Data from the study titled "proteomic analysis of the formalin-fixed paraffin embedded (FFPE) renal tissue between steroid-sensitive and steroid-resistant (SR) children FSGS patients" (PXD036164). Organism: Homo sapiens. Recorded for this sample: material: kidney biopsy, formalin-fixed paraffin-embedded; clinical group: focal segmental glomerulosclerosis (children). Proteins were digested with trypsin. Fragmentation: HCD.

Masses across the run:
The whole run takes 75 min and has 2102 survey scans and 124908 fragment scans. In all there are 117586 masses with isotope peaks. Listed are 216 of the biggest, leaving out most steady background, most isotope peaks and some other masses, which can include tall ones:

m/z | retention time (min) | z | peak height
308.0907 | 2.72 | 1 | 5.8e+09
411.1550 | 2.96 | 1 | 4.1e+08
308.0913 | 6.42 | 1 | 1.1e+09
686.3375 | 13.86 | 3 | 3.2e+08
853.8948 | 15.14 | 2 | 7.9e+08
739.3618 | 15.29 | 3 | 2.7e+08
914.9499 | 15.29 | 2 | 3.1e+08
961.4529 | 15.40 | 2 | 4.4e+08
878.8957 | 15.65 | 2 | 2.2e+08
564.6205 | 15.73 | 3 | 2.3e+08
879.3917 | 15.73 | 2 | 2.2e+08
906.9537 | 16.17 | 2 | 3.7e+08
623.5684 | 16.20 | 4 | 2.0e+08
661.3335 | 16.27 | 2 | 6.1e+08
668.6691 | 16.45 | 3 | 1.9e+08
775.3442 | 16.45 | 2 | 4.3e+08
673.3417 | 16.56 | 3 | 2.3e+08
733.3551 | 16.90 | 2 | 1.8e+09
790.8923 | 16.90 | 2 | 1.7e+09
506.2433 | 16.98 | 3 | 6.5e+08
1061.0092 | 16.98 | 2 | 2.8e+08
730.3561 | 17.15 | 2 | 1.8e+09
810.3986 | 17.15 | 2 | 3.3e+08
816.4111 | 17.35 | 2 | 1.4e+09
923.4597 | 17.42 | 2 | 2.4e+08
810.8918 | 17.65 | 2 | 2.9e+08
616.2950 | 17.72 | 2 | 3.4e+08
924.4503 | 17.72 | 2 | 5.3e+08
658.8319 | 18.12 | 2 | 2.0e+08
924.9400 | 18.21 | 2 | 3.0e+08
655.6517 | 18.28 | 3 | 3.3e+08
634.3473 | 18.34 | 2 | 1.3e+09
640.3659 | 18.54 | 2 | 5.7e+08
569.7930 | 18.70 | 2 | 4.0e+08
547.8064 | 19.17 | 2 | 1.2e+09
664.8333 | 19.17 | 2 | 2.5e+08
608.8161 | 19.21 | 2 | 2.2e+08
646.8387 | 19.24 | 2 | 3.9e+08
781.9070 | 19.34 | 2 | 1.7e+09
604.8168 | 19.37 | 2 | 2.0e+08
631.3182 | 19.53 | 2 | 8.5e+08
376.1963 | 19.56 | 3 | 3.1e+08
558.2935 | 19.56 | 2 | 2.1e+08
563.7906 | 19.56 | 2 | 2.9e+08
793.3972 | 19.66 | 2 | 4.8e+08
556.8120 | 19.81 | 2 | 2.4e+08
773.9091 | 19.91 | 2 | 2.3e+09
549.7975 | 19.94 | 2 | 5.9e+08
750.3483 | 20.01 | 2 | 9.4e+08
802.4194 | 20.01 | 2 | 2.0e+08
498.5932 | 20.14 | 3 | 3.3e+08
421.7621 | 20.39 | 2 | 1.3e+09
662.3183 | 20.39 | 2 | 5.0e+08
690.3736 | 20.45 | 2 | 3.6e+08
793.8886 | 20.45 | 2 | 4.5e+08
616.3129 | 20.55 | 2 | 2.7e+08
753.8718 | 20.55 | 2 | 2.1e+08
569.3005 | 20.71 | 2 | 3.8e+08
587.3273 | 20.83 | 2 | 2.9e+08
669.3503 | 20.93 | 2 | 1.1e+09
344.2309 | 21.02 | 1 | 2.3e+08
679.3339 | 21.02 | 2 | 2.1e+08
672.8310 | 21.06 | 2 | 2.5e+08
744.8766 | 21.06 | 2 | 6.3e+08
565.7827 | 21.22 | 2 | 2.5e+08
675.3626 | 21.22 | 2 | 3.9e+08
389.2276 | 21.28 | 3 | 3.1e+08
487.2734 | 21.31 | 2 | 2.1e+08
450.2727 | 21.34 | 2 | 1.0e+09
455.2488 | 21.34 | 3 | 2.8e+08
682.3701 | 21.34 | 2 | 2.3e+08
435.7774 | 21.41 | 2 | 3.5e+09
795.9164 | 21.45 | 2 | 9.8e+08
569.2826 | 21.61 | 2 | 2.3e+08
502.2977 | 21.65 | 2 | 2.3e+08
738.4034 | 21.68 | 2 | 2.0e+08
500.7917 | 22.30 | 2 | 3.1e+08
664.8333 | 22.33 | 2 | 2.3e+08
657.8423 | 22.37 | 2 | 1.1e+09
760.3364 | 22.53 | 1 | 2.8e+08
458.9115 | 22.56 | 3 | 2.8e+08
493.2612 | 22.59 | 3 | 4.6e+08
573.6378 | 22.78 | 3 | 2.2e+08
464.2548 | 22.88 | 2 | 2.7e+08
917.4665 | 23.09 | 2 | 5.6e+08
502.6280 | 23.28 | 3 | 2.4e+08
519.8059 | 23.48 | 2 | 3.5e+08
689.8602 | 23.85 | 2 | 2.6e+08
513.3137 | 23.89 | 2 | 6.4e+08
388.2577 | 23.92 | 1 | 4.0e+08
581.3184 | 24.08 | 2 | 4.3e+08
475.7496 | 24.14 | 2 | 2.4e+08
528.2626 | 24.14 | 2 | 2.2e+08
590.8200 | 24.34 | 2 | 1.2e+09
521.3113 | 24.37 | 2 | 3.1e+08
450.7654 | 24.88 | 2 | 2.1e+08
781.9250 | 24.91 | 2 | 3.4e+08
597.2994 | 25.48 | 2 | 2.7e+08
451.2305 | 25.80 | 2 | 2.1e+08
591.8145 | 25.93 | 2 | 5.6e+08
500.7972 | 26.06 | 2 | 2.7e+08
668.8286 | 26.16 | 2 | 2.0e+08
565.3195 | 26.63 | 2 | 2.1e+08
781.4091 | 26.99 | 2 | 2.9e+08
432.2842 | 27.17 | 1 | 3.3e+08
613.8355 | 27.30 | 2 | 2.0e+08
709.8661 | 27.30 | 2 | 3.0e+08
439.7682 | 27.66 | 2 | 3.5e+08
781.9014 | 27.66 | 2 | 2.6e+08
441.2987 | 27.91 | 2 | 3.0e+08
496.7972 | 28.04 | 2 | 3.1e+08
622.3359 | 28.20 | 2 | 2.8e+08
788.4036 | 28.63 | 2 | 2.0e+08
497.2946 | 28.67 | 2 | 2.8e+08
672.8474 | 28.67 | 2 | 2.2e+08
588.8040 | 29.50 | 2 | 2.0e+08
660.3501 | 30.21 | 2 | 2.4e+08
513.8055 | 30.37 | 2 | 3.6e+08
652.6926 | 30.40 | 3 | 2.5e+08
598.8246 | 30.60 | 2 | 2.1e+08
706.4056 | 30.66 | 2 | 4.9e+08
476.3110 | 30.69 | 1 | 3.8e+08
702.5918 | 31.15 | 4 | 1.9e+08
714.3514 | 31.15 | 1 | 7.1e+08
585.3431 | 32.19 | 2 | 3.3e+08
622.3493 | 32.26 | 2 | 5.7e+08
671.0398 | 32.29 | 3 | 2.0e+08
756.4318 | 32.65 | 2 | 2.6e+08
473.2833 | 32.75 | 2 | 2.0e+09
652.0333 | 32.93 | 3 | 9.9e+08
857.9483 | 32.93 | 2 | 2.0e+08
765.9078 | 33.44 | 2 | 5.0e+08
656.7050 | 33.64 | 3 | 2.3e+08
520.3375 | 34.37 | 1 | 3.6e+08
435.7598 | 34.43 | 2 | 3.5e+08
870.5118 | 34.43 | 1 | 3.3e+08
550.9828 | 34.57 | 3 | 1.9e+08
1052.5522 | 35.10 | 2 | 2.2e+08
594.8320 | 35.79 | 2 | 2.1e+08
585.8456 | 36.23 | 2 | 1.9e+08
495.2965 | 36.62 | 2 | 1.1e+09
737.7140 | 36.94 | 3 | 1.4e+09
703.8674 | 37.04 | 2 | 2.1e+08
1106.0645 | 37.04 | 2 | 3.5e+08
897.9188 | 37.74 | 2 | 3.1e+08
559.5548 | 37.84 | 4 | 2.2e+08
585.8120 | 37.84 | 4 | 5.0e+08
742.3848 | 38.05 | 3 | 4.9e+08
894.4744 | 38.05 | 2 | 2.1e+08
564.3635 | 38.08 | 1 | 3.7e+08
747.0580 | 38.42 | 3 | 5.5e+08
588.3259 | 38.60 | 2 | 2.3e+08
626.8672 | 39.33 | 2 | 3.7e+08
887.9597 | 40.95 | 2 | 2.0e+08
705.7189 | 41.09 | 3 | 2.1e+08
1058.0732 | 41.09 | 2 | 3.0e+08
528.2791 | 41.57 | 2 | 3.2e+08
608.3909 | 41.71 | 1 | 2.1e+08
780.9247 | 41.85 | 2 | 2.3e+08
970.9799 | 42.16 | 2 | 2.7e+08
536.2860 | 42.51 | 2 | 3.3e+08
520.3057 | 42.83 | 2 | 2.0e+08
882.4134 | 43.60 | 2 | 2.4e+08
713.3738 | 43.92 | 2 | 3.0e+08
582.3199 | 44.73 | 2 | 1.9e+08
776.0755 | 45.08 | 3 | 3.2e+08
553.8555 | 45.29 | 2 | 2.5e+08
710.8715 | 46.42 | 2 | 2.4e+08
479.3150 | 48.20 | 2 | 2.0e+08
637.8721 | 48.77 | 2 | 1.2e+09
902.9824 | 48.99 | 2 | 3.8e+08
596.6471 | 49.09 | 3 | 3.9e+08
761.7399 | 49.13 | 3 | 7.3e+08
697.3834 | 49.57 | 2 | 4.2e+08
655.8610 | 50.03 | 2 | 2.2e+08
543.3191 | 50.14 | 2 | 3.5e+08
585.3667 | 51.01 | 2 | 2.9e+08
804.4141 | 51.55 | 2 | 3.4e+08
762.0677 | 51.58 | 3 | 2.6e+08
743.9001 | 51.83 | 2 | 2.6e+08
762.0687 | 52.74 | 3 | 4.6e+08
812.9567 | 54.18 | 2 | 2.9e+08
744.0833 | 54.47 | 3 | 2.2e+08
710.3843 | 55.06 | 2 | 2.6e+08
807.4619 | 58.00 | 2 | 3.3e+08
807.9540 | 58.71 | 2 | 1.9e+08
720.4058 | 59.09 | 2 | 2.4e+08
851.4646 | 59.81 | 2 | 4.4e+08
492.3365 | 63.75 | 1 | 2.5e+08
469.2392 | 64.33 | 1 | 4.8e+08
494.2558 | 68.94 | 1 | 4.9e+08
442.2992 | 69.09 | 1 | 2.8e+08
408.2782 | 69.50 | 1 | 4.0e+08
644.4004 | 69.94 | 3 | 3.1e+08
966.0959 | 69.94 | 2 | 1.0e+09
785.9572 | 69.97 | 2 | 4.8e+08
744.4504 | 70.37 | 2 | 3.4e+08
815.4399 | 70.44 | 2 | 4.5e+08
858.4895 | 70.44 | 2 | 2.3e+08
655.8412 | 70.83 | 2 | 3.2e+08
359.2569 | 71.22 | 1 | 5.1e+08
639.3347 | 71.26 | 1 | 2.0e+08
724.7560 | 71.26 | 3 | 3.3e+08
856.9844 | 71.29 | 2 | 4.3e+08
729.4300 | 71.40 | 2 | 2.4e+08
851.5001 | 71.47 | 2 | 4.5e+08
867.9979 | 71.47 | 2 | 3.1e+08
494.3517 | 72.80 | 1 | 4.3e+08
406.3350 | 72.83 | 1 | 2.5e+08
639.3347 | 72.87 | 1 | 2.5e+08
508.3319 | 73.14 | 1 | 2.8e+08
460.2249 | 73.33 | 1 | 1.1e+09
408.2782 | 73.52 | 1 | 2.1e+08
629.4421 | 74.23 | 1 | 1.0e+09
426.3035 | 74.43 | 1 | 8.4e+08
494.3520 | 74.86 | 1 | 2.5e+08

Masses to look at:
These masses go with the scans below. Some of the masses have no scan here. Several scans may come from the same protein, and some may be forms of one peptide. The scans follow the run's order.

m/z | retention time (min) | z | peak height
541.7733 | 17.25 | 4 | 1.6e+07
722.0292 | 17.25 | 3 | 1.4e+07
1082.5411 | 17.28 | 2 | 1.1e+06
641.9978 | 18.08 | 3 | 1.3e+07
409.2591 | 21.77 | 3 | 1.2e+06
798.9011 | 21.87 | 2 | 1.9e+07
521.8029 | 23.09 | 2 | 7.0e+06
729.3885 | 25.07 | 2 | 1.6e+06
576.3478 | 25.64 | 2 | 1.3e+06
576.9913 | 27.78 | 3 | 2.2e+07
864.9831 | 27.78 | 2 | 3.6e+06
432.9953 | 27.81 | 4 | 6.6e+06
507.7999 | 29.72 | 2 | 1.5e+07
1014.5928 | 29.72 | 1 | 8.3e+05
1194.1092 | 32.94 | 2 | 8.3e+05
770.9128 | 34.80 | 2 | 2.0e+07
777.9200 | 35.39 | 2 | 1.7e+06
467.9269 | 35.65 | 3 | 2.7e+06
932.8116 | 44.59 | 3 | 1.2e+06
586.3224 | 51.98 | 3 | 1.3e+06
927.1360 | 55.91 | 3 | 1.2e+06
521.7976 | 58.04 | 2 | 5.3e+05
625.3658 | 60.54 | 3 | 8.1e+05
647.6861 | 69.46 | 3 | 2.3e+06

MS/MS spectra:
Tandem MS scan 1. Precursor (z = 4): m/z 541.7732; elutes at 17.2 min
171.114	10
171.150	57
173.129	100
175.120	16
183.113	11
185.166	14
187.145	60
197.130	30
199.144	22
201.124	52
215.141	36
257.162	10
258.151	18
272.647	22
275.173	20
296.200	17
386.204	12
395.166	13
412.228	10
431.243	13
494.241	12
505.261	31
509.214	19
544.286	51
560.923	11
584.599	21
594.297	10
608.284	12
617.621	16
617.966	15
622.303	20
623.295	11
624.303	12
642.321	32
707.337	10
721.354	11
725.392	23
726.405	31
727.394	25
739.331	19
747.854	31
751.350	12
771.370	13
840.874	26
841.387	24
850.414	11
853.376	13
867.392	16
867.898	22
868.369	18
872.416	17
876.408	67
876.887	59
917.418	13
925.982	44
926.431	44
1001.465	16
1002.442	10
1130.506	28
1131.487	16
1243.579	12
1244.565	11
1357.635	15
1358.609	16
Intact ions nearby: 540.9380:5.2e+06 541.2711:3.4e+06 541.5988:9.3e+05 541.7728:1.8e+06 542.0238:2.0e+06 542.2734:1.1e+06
Peak labels: internal VA = 171.114 | internal VV-CO = 171.150 | internal TV-CO = 173.129 | internal TV-H2O = 183.113 | a2 = 187.145 | b2-H2O = 197.130 | internal VV = 199.144 | internal TV = 201.124 | b2 = 215.141 | y2-H2O = 257.162 | y2-NH3 = 258.151 | y2 = 275.173 | b3-H2O = 296.200 | y3-H2O = 386.204 | internal EHNI = 494.241 | y4 = 505.261 | y14³⁺ = 560.923 | y15³⁺ = 584.599 | y16³⁺ = 617.621 | y10²⁺ = 622.303 | y5-H2O = 624.303 | y5 = 642.321 | y12-NH3²⁺ = 739.331 | y12²⁺ = 747.854 | y6 = 771.370 | y14²⁺ = 840.874 | y15-H2O²⁺ = 867.392 | y15-NH3²⁺ = 867.898 | y7 = 872.416 | y15²⁺ = 876.408 | y16-NH3²⁺ = 917.418 | y8 = 1001.465 | y9 = 1130.506 | y10 = 1243.579 | y11 = 1357.635
Match: ITVVAGEHNIEETEHTEQK (almost certain, 99%)

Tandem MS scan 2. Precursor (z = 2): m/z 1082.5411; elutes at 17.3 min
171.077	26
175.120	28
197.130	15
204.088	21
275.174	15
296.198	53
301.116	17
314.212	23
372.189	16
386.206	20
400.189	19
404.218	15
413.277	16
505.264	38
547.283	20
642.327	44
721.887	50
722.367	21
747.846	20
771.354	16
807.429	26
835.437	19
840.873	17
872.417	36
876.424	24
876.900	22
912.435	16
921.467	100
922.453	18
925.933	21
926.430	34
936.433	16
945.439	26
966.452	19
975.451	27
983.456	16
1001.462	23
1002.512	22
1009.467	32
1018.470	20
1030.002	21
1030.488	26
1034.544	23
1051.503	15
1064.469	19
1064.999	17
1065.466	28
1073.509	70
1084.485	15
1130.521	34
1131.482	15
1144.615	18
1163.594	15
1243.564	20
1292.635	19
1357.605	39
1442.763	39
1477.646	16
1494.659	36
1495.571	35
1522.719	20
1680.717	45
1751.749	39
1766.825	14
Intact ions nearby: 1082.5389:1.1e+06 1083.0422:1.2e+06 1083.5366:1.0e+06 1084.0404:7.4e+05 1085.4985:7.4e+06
The same neutral mass as scan 1, in a different charge state and at about the same time. Recurring here: scan 1's y5, y6, y7, y8, y10, y11, y12²⁺ and y14²⁺.
Peak labels: b2-H2O = 197.130 | y2 = 275.174 | b3-H2O = 296.198 | b3 = 314.212 | y3-H2O = 386.206 | y3 = 404.218 | b4 = 413.277 | y4 = 505.264 | y5 = 642.327 | y12²⁺ = 747.846 | y6 = 771.354 | b8 = 807.429 | y14²⁺ = 840.873 | y7 = 872.417 | b9 = 921.467 | y16²⁺ = 925.933 | y16²⁺ M+1 = 926.430 | b17-H2O²⁺ = 936.433 | b17²⁺ = 945.439 | y17-H2O²⁺ = 966.452 | y17²⁺ = 975.451 | y8-H2O = 983.456 | y8 = 1001.462 | b18²⁺ = 1009.467 | b10 = 1034.544 | precursor-H2O²⁺ = 1073.509 | b11 = 1163.594 | y10 = 1243.564 | b12 = 1292.635 | y11 = 1357.605 | y12-NH3 = 1477.646 | y12 = 1494.659 | b14 = 1522.719 | y14 = 1680.717 | y15 = 1751.749
Match: ITVVAGEHNIEETEHTEQK (almost certain, 99%)

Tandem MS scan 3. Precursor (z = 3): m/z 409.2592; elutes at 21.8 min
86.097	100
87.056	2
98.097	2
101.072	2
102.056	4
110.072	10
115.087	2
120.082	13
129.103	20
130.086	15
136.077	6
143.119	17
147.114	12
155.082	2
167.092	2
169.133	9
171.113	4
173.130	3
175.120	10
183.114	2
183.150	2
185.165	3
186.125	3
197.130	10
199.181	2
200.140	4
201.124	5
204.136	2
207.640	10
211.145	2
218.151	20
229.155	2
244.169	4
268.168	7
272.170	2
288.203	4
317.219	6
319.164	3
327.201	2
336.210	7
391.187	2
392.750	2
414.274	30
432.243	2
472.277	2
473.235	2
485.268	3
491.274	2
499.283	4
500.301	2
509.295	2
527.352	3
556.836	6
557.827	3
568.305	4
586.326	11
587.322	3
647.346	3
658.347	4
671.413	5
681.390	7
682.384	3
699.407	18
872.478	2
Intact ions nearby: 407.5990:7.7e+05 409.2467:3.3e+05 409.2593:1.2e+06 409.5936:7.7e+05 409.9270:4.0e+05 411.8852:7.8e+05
Peak labels: Imm-L/I = 86.097 | Imm-N = 87.056 | Imm-E = 102.056 | y1-H2O = 129.103 | y1-NH3 = 130.086 | internal VA-CO = 143.119 | y1 = 147.114 | internal PV-CO = 169.133 | internal VA = 171.113 | internal LP-CO = 183.150 | internal PV = 197.130 | a2 = 200.140 | y2-NH3 = 201.124 | y4²⁺ = 207.640 | internal LP = 211.145 | y2 = 218.151 | internal PVA = 268.168 | y3 = 317.219 | y4 = 414.274 | internal K(me)ESL = 472.277 | internal NK(me)ES = 473.235 | b4 = 499.283 | y5 = 527.352 | y10²⁺ = 556.836 | b5-H2O = 568.305 | b5 = 586.326 | a6 = 671.413 | b6-H2O = 681.390 | b6-NH3 = 682.384 | b6 = 699.407
Match: INK(me)ESLLPVAK (more likely than not, 65%); or INKE(me)SLLPVAK (less likely, 20%)

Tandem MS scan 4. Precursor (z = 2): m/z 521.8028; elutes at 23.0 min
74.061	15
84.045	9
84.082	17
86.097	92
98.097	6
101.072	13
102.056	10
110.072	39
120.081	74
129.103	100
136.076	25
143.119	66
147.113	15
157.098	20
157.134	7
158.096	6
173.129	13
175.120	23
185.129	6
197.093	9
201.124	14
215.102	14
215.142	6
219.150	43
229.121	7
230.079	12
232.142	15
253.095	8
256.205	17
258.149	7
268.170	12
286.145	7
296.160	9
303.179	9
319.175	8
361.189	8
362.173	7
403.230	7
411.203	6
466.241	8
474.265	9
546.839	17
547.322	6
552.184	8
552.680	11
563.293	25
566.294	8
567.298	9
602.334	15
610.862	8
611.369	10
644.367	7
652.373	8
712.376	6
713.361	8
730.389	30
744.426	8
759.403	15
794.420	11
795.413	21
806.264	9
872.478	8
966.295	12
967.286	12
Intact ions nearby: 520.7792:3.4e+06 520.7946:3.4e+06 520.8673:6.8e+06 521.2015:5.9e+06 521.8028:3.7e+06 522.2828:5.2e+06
Peak labels: Imm-Q-NH3 = 84.045 | Imm-L/I = 86.097 | Imm-Q = 101.072 | y1 = 175.120 | a2 = 201.124 | b2 = 229.121 | y2 = 303.179
Match: DLALDVIQR (less likely, 10%); or AARRQVEGR (less likely, 10%); or RRQKPSDR (less likely, 5%)

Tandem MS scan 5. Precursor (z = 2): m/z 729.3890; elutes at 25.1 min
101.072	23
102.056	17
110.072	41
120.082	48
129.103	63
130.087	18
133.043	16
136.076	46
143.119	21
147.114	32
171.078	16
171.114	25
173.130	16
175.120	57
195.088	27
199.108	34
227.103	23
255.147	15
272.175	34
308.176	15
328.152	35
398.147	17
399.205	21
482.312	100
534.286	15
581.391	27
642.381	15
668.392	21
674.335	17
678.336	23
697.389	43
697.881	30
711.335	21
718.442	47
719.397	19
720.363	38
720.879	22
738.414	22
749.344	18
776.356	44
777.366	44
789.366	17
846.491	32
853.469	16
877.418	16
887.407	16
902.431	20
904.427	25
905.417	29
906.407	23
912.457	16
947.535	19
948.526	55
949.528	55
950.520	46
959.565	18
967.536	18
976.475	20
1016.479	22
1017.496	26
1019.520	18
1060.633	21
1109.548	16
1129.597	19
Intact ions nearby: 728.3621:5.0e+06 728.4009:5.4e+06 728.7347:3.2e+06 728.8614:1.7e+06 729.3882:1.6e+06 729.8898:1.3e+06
Peak labels: Imm-Q = 101.072 | Imm-H = 110.072 | Imm-Y = 136.076 | b2-CH4SO = 171.078 | y1 = 175.120 | y2-NH3 = 255.147 | y2 = 272.175 | b3 = 398.147 | y4 = 482.312 | y5 = 581.391 | precursor-CH4SO²⁺ = 697.389 | y6 = 718.442 | precursor-NH3²⁺ = 720.879 | y7 = 846.491 | y8 = 959.565 | b8 = 976.475 | y9 = 1060.633
Match: M(ox)SYTLQHVPIPR (almost certain, 99%)

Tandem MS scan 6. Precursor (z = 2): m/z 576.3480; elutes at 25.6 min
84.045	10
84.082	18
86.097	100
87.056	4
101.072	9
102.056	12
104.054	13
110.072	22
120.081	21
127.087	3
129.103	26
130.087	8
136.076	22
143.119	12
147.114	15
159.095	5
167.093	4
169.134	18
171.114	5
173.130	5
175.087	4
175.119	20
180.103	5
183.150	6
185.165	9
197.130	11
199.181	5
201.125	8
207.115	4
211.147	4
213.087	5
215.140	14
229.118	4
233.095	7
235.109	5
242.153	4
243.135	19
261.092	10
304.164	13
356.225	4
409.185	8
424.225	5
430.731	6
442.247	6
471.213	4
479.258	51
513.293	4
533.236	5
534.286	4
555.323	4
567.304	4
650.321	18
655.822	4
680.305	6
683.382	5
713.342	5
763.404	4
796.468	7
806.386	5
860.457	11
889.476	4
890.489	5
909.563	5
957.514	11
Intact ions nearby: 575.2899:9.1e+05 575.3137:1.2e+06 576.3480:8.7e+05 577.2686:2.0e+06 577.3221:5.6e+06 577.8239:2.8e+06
Peak labels: Imm-E-H2O = 84.045 | Imm-K-NH3 = 84.082 | Imm-L/I = 86.097 | Imm-Q = 101.072 | Imm-E = 102.056 | Imm-H = 110.072 | y1-H2O = 129.103 | y1-NH3 = 130.087 | y1 = 147.114 | a2 = 215.140 | b2 = 243.135 | y3-H2O = 424.225 | y3 = 442.247 | y4 = 555.323 | y5 = 683.382 | y6 = 796.468 | y7 = 909.563
Match: LEILQIH(cam)TK (more likely than not, 75%)

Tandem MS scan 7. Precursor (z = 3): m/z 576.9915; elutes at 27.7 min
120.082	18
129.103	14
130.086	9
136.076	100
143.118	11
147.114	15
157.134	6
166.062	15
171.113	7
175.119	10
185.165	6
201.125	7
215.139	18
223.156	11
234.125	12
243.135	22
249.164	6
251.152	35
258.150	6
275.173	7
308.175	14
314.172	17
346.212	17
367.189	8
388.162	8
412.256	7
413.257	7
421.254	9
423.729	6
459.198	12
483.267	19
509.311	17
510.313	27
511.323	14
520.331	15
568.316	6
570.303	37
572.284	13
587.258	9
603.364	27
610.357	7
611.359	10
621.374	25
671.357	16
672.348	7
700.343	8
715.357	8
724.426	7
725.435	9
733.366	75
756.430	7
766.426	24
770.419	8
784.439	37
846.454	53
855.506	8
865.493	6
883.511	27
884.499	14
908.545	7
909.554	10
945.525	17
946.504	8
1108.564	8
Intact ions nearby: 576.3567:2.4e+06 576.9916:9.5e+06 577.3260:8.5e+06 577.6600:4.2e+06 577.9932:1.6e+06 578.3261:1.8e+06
Peak labels: y1-H2O = 129.103 | y1-NH3 = 130.086 | Imm-Y = 136.076 | internal GL-CO = 143.118 | y1 = 147.114 | internal GL = 171.113 | internal VT = 201.125 | a2 = 223.156 | b2 = 251.152 | y2-NH3 = 258.150 | y2 = 275.173 | b3 = 308.175 | y3 = 346.212 | y6²⁺ = 367.189 | internal YSH = 388.162 | b4 = 421.254 | y7²⁺ = 423.729 | internal YSHA = 459.198 | y4 = 483.267 | b5 = 520.331 | y5 = 570.303 | b6-H2O = 603.364 | b6 = 621.374 | y6-H2O = 715.357 | y6 = 733.366 | b7-H2O = 766.426 | b7 = 784.439 | y7 = 846.454 | b8-H2O = 865.493 | b8 = 883.511 | y8 = 945.525
Match: LHGLVTYVIYSHAQK (almost certain, 99%)

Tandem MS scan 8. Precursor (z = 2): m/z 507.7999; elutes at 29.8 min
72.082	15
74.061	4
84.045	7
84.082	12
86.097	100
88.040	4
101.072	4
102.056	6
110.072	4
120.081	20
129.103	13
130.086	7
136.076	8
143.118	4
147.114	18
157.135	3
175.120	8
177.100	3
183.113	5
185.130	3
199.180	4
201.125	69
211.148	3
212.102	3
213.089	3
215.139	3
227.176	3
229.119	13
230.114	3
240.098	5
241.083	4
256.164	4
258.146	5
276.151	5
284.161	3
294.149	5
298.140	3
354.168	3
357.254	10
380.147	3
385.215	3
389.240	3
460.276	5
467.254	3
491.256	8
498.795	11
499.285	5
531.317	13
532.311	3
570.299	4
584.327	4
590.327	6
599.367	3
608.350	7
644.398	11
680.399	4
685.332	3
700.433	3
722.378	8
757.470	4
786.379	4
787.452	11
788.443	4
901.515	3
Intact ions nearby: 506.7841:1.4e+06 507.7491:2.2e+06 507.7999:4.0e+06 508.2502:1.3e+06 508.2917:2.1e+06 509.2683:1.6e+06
Peak labels: Imm-E-H2O = 84.045 | Imm-K-NH3 = 84.082 | Imm-L/I = 86.097 | a1 = 101.072 | Imm-E = 102.056 | y1-H2O = 129.103 | y1-NH3 = 130.086 | y1 = 147.114 | internal LA-CO = 157.135 | internal LA = 185.130 | internal IL-CO = 199.180 | internal IL = 227.176 | a2 = 230.114 | b2-H2O = 240.098 | b2-NH3 = 241.083 | internal LAA = 256.164 | y2-H2O = 258.146 | y2 = 276.151 | b3-NH3 = 354.168 | y3 = 389.240 | y4 = 460.276 | b4-NH3 = 467.254 | precursor-H2O²⁺ = 498.795 | precursor-NH3²⁺ = 499.285 | y5 = 531.317 | b6-H2O = 608.350 | y6 = 644.398 | y7 = 757.470
Match: QEILAALEK (almost certain, 99%)

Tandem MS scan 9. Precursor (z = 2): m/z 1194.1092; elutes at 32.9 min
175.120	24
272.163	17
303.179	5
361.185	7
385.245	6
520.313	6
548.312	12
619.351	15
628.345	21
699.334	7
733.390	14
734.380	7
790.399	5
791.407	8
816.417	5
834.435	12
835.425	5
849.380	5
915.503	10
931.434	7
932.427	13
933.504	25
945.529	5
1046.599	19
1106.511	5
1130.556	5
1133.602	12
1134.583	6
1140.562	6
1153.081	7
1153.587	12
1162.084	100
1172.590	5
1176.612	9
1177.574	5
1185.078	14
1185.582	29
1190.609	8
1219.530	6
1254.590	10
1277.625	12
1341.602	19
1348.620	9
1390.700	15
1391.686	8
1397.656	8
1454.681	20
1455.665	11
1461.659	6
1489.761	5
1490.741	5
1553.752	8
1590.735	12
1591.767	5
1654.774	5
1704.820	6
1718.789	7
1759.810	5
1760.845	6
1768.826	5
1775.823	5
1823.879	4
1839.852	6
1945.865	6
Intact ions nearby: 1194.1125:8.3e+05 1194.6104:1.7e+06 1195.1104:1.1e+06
Peak labels: -
Match: unassigned

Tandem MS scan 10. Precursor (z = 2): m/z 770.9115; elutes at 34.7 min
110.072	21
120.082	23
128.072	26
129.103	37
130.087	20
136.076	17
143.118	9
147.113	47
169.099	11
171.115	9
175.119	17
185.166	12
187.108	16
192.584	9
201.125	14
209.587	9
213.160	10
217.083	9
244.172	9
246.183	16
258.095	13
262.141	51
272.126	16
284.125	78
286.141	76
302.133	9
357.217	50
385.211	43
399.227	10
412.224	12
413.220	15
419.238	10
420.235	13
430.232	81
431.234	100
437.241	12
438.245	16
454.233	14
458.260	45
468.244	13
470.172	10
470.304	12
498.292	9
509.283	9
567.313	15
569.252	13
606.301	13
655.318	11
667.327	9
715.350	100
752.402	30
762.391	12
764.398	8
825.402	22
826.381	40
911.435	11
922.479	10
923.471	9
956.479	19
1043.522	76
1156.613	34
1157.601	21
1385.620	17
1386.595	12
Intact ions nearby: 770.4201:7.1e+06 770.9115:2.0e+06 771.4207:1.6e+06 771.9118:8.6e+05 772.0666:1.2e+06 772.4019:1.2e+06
Peak labels: y1-H2O = 129.103 | y1-NH3 = 130.087 | a2 = 143.118 | y1 = 147.113 | b2 = 171.115 | y2 = 246.183 | internal GDV = 272.126 | b3 = 286.141 | a4 = 357.217 | b4 = 385.211 | y4 = 458.260 | internal PC(cam)PD = 470.172 | b5 = 498.292 | b6-H2O = 567.313 | y6 = 715.350 | precursor-NH3²⁺ = 762.391 | y7-H2O = 825.402 | y7-NH3 = 826.381 | y8 = 956.479 | y9 = 1043.522 | y10 = 1156.613
Match: LGDVISIQPC(cam)PDVK (almost certain, 99%)

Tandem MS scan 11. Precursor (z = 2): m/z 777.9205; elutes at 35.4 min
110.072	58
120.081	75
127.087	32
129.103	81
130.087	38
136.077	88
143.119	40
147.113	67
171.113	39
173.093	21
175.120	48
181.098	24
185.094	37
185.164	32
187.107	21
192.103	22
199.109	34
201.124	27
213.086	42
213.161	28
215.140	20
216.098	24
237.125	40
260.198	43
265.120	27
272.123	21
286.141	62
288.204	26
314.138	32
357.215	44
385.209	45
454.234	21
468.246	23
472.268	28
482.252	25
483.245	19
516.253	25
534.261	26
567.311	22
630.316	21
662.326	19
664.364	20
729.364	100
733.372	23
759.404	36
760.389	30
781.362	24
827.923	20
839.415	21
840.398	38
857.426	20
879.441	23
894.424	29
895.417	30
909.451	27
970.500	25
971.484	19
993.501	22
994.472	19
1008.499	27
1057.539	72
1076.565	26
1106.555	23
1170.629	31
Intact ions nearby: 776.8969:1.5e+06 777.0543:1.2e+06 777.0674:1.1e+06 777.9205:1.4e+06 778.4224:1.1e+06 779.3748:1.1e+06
Peak labels: -
Match: unassigned

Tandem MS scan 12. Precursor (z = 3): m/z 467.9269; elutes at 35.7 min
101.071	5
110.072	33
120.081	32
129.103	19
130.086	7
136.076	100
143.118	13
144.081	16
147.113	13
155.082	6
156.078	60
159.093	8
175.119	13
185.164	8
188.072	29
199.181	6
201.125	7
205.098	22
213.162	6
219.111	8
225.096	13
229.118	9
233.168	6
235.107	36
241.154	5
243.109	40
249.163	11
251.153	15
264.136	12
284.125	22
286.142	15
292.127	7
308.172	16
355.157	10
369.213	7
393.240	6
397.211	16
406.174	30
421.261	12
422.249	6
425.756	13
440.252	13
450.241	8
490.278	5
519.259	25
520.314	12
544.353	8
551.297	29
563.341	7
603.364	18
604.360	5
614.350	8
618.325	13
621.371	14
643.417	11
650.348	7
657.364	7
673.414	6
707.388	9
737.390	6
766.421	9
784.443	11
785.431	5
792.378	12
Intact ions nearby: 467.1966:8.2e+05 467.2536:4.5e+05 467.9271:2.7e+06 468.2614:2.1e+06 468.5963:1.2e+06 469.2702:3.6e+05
Relative to scan 7, the neutral mass is about 327.19 Da lighter. Shared peaks include scan 7's b2, b3, b4, b6 and b7. Shifted by that mass: that scan's y4 to 156.078 (y1 here), y5 to 243.109 (y2 here), y6 to 406.174 (y3 here), y7 to 519.259 (y4 here), y8 to 618.325 (y5 here).
Peak labels: Imm-H = 110.072 | Imm-Y = 136.076 | y1 = 156.078 | internal LV-CO = 185.164 | internal VT = 201.125 | internal LV = 213.162 | y2-H2O = 225.096 | y2 = 243.109 | b2 = 251.153 | b3 = 308.172 | y3 = 406.174 | b4 = 421.261 | y4 = 519.259 | b5 = 520.314 | b6-H2O = 603.364 | y5 = 618.325 | b6 = 621.371 | b7-H2O = 766.421 | b7 = 784.443
Match: LHGLVTYVIYSH (almost certain, 99%)

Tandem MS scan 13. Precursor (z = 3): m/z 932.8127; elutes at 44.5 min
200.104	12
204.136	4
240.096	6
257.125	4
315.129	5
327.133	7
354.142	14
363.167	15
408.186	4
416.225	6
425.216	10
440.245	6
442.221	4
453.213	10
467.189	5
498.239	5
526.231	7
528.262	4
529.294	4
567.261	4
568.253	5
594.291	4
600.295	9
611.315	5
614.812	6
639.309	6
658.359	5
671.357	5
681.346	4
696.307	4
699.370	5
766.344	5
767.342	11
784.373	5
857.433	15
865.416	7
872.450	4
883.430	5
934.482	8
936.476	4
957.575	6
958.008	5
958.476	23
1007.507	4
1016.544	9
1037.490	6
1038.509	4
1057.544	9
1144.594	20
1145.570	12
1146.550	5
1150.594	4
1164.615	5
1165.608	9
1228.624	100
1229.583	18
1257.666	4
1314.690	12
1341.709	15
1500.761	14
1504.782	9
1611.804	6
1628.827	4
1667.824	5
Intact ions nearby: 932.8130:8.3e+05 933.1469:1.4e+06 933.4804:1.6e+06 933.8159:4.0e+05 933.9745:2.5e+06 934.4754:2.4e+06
Peak labels: y2 = 204.136 | b2-NH3 = 240.096 | b2 = 257.125 | internal DQA = 315.129 | b3-NH3 = 354.142 | b4-NH3 = 453.213 | b5-H2O = 567.261 | y5 = 600.295 | b6-NH3 = 696.307 | y6 = 699.370 | b7-H2O = 766.344 | b7-NH3 = 767.342 | b7 = 784.373 | y8 = 857.433 | b8-H2O = 865.416 | b8 = 883.430 | b9-H2O = 936.476 | y9 = 958.476 | b10-H2O = 1037.490 | b10-NH3 = 1038.509 | y10 = 1057.544 | y11 = 1144.594 | b11-H2O = 1150.594 | y12 = 1257.666 | y13 = 1314.690 | y15 = 1500.761 | y16-NH3 = 1611.804 | y16 = 1628.827
Match: QQNVDQAVATLQGEGLSVTGTVC(cam)HVGK (almost certain, 99%)

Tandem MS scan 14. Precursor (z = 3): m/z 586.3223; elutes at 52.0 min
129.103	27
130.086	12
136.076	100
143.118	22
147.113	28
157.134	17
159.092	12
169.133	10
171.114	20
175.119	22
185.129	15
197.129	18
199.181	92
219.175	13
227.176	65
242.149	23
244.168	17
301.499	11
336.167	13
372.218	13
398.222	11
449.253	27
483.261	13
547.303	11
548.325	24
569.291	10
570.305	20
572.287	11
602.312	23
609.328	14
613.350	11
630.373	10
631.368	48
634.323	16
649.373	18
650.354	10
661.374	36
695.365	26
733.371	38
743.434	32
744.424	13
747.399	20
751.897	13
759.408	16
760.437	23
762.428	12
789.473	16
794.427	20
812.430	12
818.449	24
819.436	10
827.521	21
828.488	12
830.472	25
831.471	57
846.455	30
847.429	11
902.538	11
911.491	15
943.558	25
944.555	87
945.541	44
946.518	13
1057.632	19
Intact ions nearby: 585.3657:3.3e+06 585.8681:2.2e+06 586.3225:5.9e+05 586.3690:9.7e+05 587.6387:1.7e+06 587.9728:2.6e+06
Relative to scan 7, the neutral mass is about 27.99 Da heavier. The peaks in common include scan 7's y1, y4, y5, y6 and y7. Moved by the same mass: that scan's b3 to 336.167, b4 to 449.253, b5 to 548.325, b6 to 649.373, b7 to 812.430.
Peak labels: y1-H2O = 129.103 | y1-NH3 = 130.086 | Imm-Y = 136.076 | y1 = 147.113 | b3 = 336.167 | b4 = 449.253 | y4 = 483.261 | b5 = 548.325 | y5 = 570.305 | b6-H2O = 631.368 | b6 = 649.373 | y6 = 733.371 | b7-H2O = 794.427 | b7 = 812.430 | y7 = 846.455 | b8 = 911.491
Match: (fo)-LHGLVTYVIYSHAQK (highly likely, 85%)

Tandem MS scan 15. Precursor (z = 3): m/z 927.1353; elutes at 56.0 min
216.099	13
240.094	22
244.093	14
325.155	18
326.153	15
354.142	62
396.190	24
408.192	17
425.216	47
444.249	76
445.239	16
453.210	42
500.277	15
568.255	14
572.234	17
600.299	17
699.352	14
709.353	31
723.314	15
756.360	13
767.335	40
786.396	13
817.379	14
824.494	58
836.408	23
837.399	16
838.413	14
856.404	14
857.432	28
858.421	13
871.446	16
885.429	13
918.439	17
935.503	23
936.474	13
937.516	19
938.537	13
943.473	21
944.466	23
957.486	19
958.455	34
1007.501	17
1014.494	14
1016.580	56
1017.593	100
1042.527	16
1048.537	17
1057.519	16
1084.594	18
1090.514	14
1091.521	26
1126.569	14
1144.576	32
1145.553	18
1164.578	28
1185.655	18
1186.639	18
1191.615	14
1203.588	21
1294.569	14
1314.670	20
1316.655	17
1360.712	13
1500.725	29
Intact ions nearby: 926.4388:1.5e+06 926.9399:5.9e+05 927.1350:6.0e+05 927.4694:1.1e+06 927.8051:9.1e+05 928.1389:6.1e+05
Relative to scan 13, this peptide measures about 17.03 Da lighter. The peaks in common include scan 13's y5, y8, y11 and y13. Moved by the same mass: that scan's b2 to 240.094, b7 to 767.335.
Peak labels: b2 = 240.094 | internal GEG = 244.093 | b3 = 354.142 | a4 = 425.216 | b4 = 453.210 | y5 = 600.299 | y6 = 699.352 | b7 = 767.335 | y8 = 857.432 | y17²⁺ = 871.446 | y19²⁺ = 957.486 | y21²⁺ = 1042.527 | y11-H2O = 1126.569 | y11 = 1144.576 | y13 = 1314.670 | y15 = 1500.725
Match: (pyro)-QQNVDQAVATLQGEGLSVTGTVC(cam)HVGK (almost certain, 99%)

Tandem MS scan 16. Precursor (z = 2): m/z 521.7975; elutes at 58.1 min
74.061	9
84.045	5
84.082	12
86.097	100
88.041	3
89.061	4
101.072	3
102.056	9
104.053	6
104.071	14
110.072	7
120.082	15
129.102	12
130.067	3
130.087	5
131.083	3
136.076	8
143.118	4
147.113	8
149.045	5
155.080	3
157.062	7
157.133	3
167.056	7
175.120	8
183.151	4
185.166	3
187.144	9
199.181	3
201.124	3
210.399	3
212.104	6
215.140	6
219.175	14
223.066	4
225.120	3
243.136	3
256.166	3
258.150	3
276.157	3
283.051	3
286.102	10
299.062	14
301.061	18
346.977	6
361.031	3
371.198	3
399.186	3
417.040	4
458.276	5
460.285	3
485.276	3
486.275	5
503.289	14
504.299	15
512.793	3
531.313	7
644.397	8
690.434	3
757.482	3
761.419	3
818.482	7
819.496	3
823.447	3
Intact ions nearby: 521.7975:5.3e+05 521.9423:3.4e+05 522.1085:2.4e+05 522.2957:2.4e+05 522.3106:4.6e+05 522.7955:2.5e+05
Against scan 8, the neutral mass is about 28.00 Da heavier. The peaks in common include scan 8's y1, y2, y4, y5, y6 and y7.
Peak labels: Imm-E-H2O = 84.045 | Imm-K-NH3 = 84.082 | Imm-L/I = 86.097 | Imm-Q = 101.072 | Imm-E = 102.056 | y1-H2O = 129.102 | y1-NH3 = 130.087 | y1 = 147.113 | b1 = 157.062 | internal LAA = 256.166 | y2-H2O = 258.150 | y2 = 276.157 | b2 = 286.102 | a3 = 371.198 | b3 = 399.186 | y4 = 460.285 | precursor-H2O²⁺ = 512.793 | y5 = 531.313 | y6 = 644.397 | y7 = 757.482
Match: (fo)-QEILAALEK (highly likely, 90%)

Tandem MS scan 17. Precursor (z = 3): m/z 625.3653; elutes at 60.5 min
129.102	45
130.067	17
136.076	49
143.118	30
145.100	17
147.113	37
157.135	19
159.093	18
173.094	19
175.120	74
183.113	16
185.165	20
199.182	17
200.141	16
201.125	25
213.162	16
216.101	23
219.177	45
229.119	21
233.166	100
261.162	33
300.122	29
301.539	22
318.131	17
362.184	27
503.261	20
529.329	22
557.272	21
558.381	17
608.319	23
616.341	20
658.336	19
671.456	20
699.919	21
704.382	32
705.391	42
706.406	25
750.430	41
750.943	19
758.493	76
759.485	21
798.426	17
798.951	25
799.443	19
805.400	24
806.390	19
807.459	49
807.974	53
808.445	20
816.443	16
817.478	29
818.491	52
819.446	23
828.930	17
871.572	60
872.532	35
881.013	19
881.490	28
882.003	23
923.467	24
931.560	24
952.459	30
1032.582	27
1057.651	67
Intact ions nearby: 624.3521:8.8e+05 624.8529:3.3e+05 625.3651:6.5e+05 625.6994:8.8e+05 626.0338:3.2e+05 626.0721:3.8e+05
Peak labels: Imm-W = 159.093 | y1 = 175.120 | y3-NH3²⁺ = 200.141 | a2 = 233.166 | b2 = 261.162 | y9²⁺ = 529.329 | y5 = 558.381 | y6 = 671.456 | y12²⁺ = 699.919 | y13²⁺ = 750.430 | y7 = 758.493 | y14-NH3²⁺ = 798.951 | y14²⁺ = 807.459 | y8 = 871.572 | y9 = 1057.651
Match: IFNTNNLWISLAAVK(me)R (highly likely, 85%)

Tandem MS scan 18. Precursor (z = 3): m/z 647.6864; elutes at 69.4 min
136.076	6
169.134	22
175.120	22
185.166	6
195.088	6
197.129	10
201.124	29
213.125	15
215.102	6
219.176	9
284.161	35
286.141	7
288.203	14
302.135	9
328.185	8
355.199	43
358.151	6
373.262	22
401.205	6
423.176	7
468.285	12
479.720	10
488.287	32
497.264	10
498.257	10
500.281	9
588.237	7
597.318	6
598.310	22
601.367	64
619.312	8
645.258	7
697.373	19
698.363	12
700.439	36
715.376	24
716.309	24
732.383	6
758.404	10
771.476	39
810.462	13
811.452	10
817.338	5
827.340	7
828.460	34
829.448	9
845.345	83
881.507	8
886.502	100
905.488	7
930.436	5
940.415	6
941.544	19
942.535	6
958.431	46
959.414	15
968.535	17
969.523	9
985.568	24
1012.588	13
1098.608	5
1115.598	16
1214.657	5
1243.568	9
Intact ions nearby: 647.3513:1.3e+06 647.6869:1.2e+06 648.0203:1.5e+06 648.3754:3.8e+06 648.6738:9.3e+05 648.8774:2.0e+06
Peak labels: y1 = 175.120 | b6 = 598.310 | b7 = 697.373 | b8 = 810.462 | y9 = 881.507 | y10 = 968.535
Match: AVGC(cam)LPVLC(cam)SGTAGHLLGR picked at isotope +3 (about even, 40%)

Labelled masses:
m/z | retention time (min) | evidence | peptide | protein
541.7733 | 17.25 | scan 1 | ITVVAGEHNIEETEHTEQK | F9
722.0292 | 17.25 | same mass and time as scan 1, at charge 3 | ITVVAGEHNIEETEHTEQK | F9
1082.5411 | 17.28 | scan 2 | ITVVAGEHNIEETEHTEQK | F9
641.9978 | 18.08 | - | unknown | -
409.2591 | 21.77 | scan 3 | INK(me)ESLLPVAK (site uncertain) | UGP2
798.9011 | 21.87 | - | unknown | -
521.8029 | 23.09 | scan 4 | DLALDVIQR (only a guess) | SORL1, if the peptide is right
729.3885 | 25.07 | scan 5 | M(ox)SYTLQHVPIPR | GLYAT
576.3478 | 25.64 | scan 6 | LEILQIH(cam)TK (uncertain) | VCP, if the peptide is right
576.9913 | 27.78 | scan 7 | LHGLVTYVIYSHAQK | GLYAT
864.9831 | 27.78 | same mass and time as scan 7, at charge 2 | LHGLVTYVIYSHAQK | GLYAT
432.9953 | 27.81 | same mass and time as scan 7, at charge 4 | LHGLVTYVIYSHAQK | GLYAT
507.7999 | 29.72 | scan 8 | QEILAALEK | PSAP
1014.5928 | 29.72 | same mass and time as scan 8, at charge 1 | QEILAALEK | PSAP
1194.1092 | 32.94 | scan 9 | unknown | -
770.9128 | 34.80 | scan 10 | LGDVISIQPC(cam)PDVK | VCP
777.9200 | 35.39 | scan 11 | unknown | -
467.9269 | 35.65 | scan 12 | LHGLVTYVIYSH | GLYAT
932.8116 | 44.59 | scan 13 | QQNVDQAVATLQGEGLSVTGTVC(cam)HVGK | DHRS4 (or a close relative)
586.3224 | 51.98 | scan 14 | (fo)-LHGLVTYVIYSHAQK | GLYAT
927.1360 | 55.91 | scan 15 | (pyro)-QQNVDQAVATLQGEGLSVTGTVC(cam)HVGK | DHRS4 (or a close relative)
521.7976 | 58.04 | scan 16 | (fo)-QEILAALEK | PSAP
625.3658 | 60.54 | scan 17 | IFNTNNLWISLAAVK(me)R | UGP2
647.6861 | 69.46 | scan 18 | AVGC(cam)LPVLC(cam)SGTAGHLLGR picked at isotope +3 (only a guess) | MRPS5, if the peptide is right

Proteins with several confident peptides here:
- Scans 3 and 17: 2 peptides of UTP--glucose-1-phosphate uridylyltransferase (UGP2, Q16851). These scans cover residues 196-206 and 326-341 of its 508 residues.
- Scans 5, 7, 12 and 14: 3 peptides of Glycine N-acyltransferase (GLYAT, Q6IB77). These scans cover residues 239-253 and 275-286 of its 296 residues.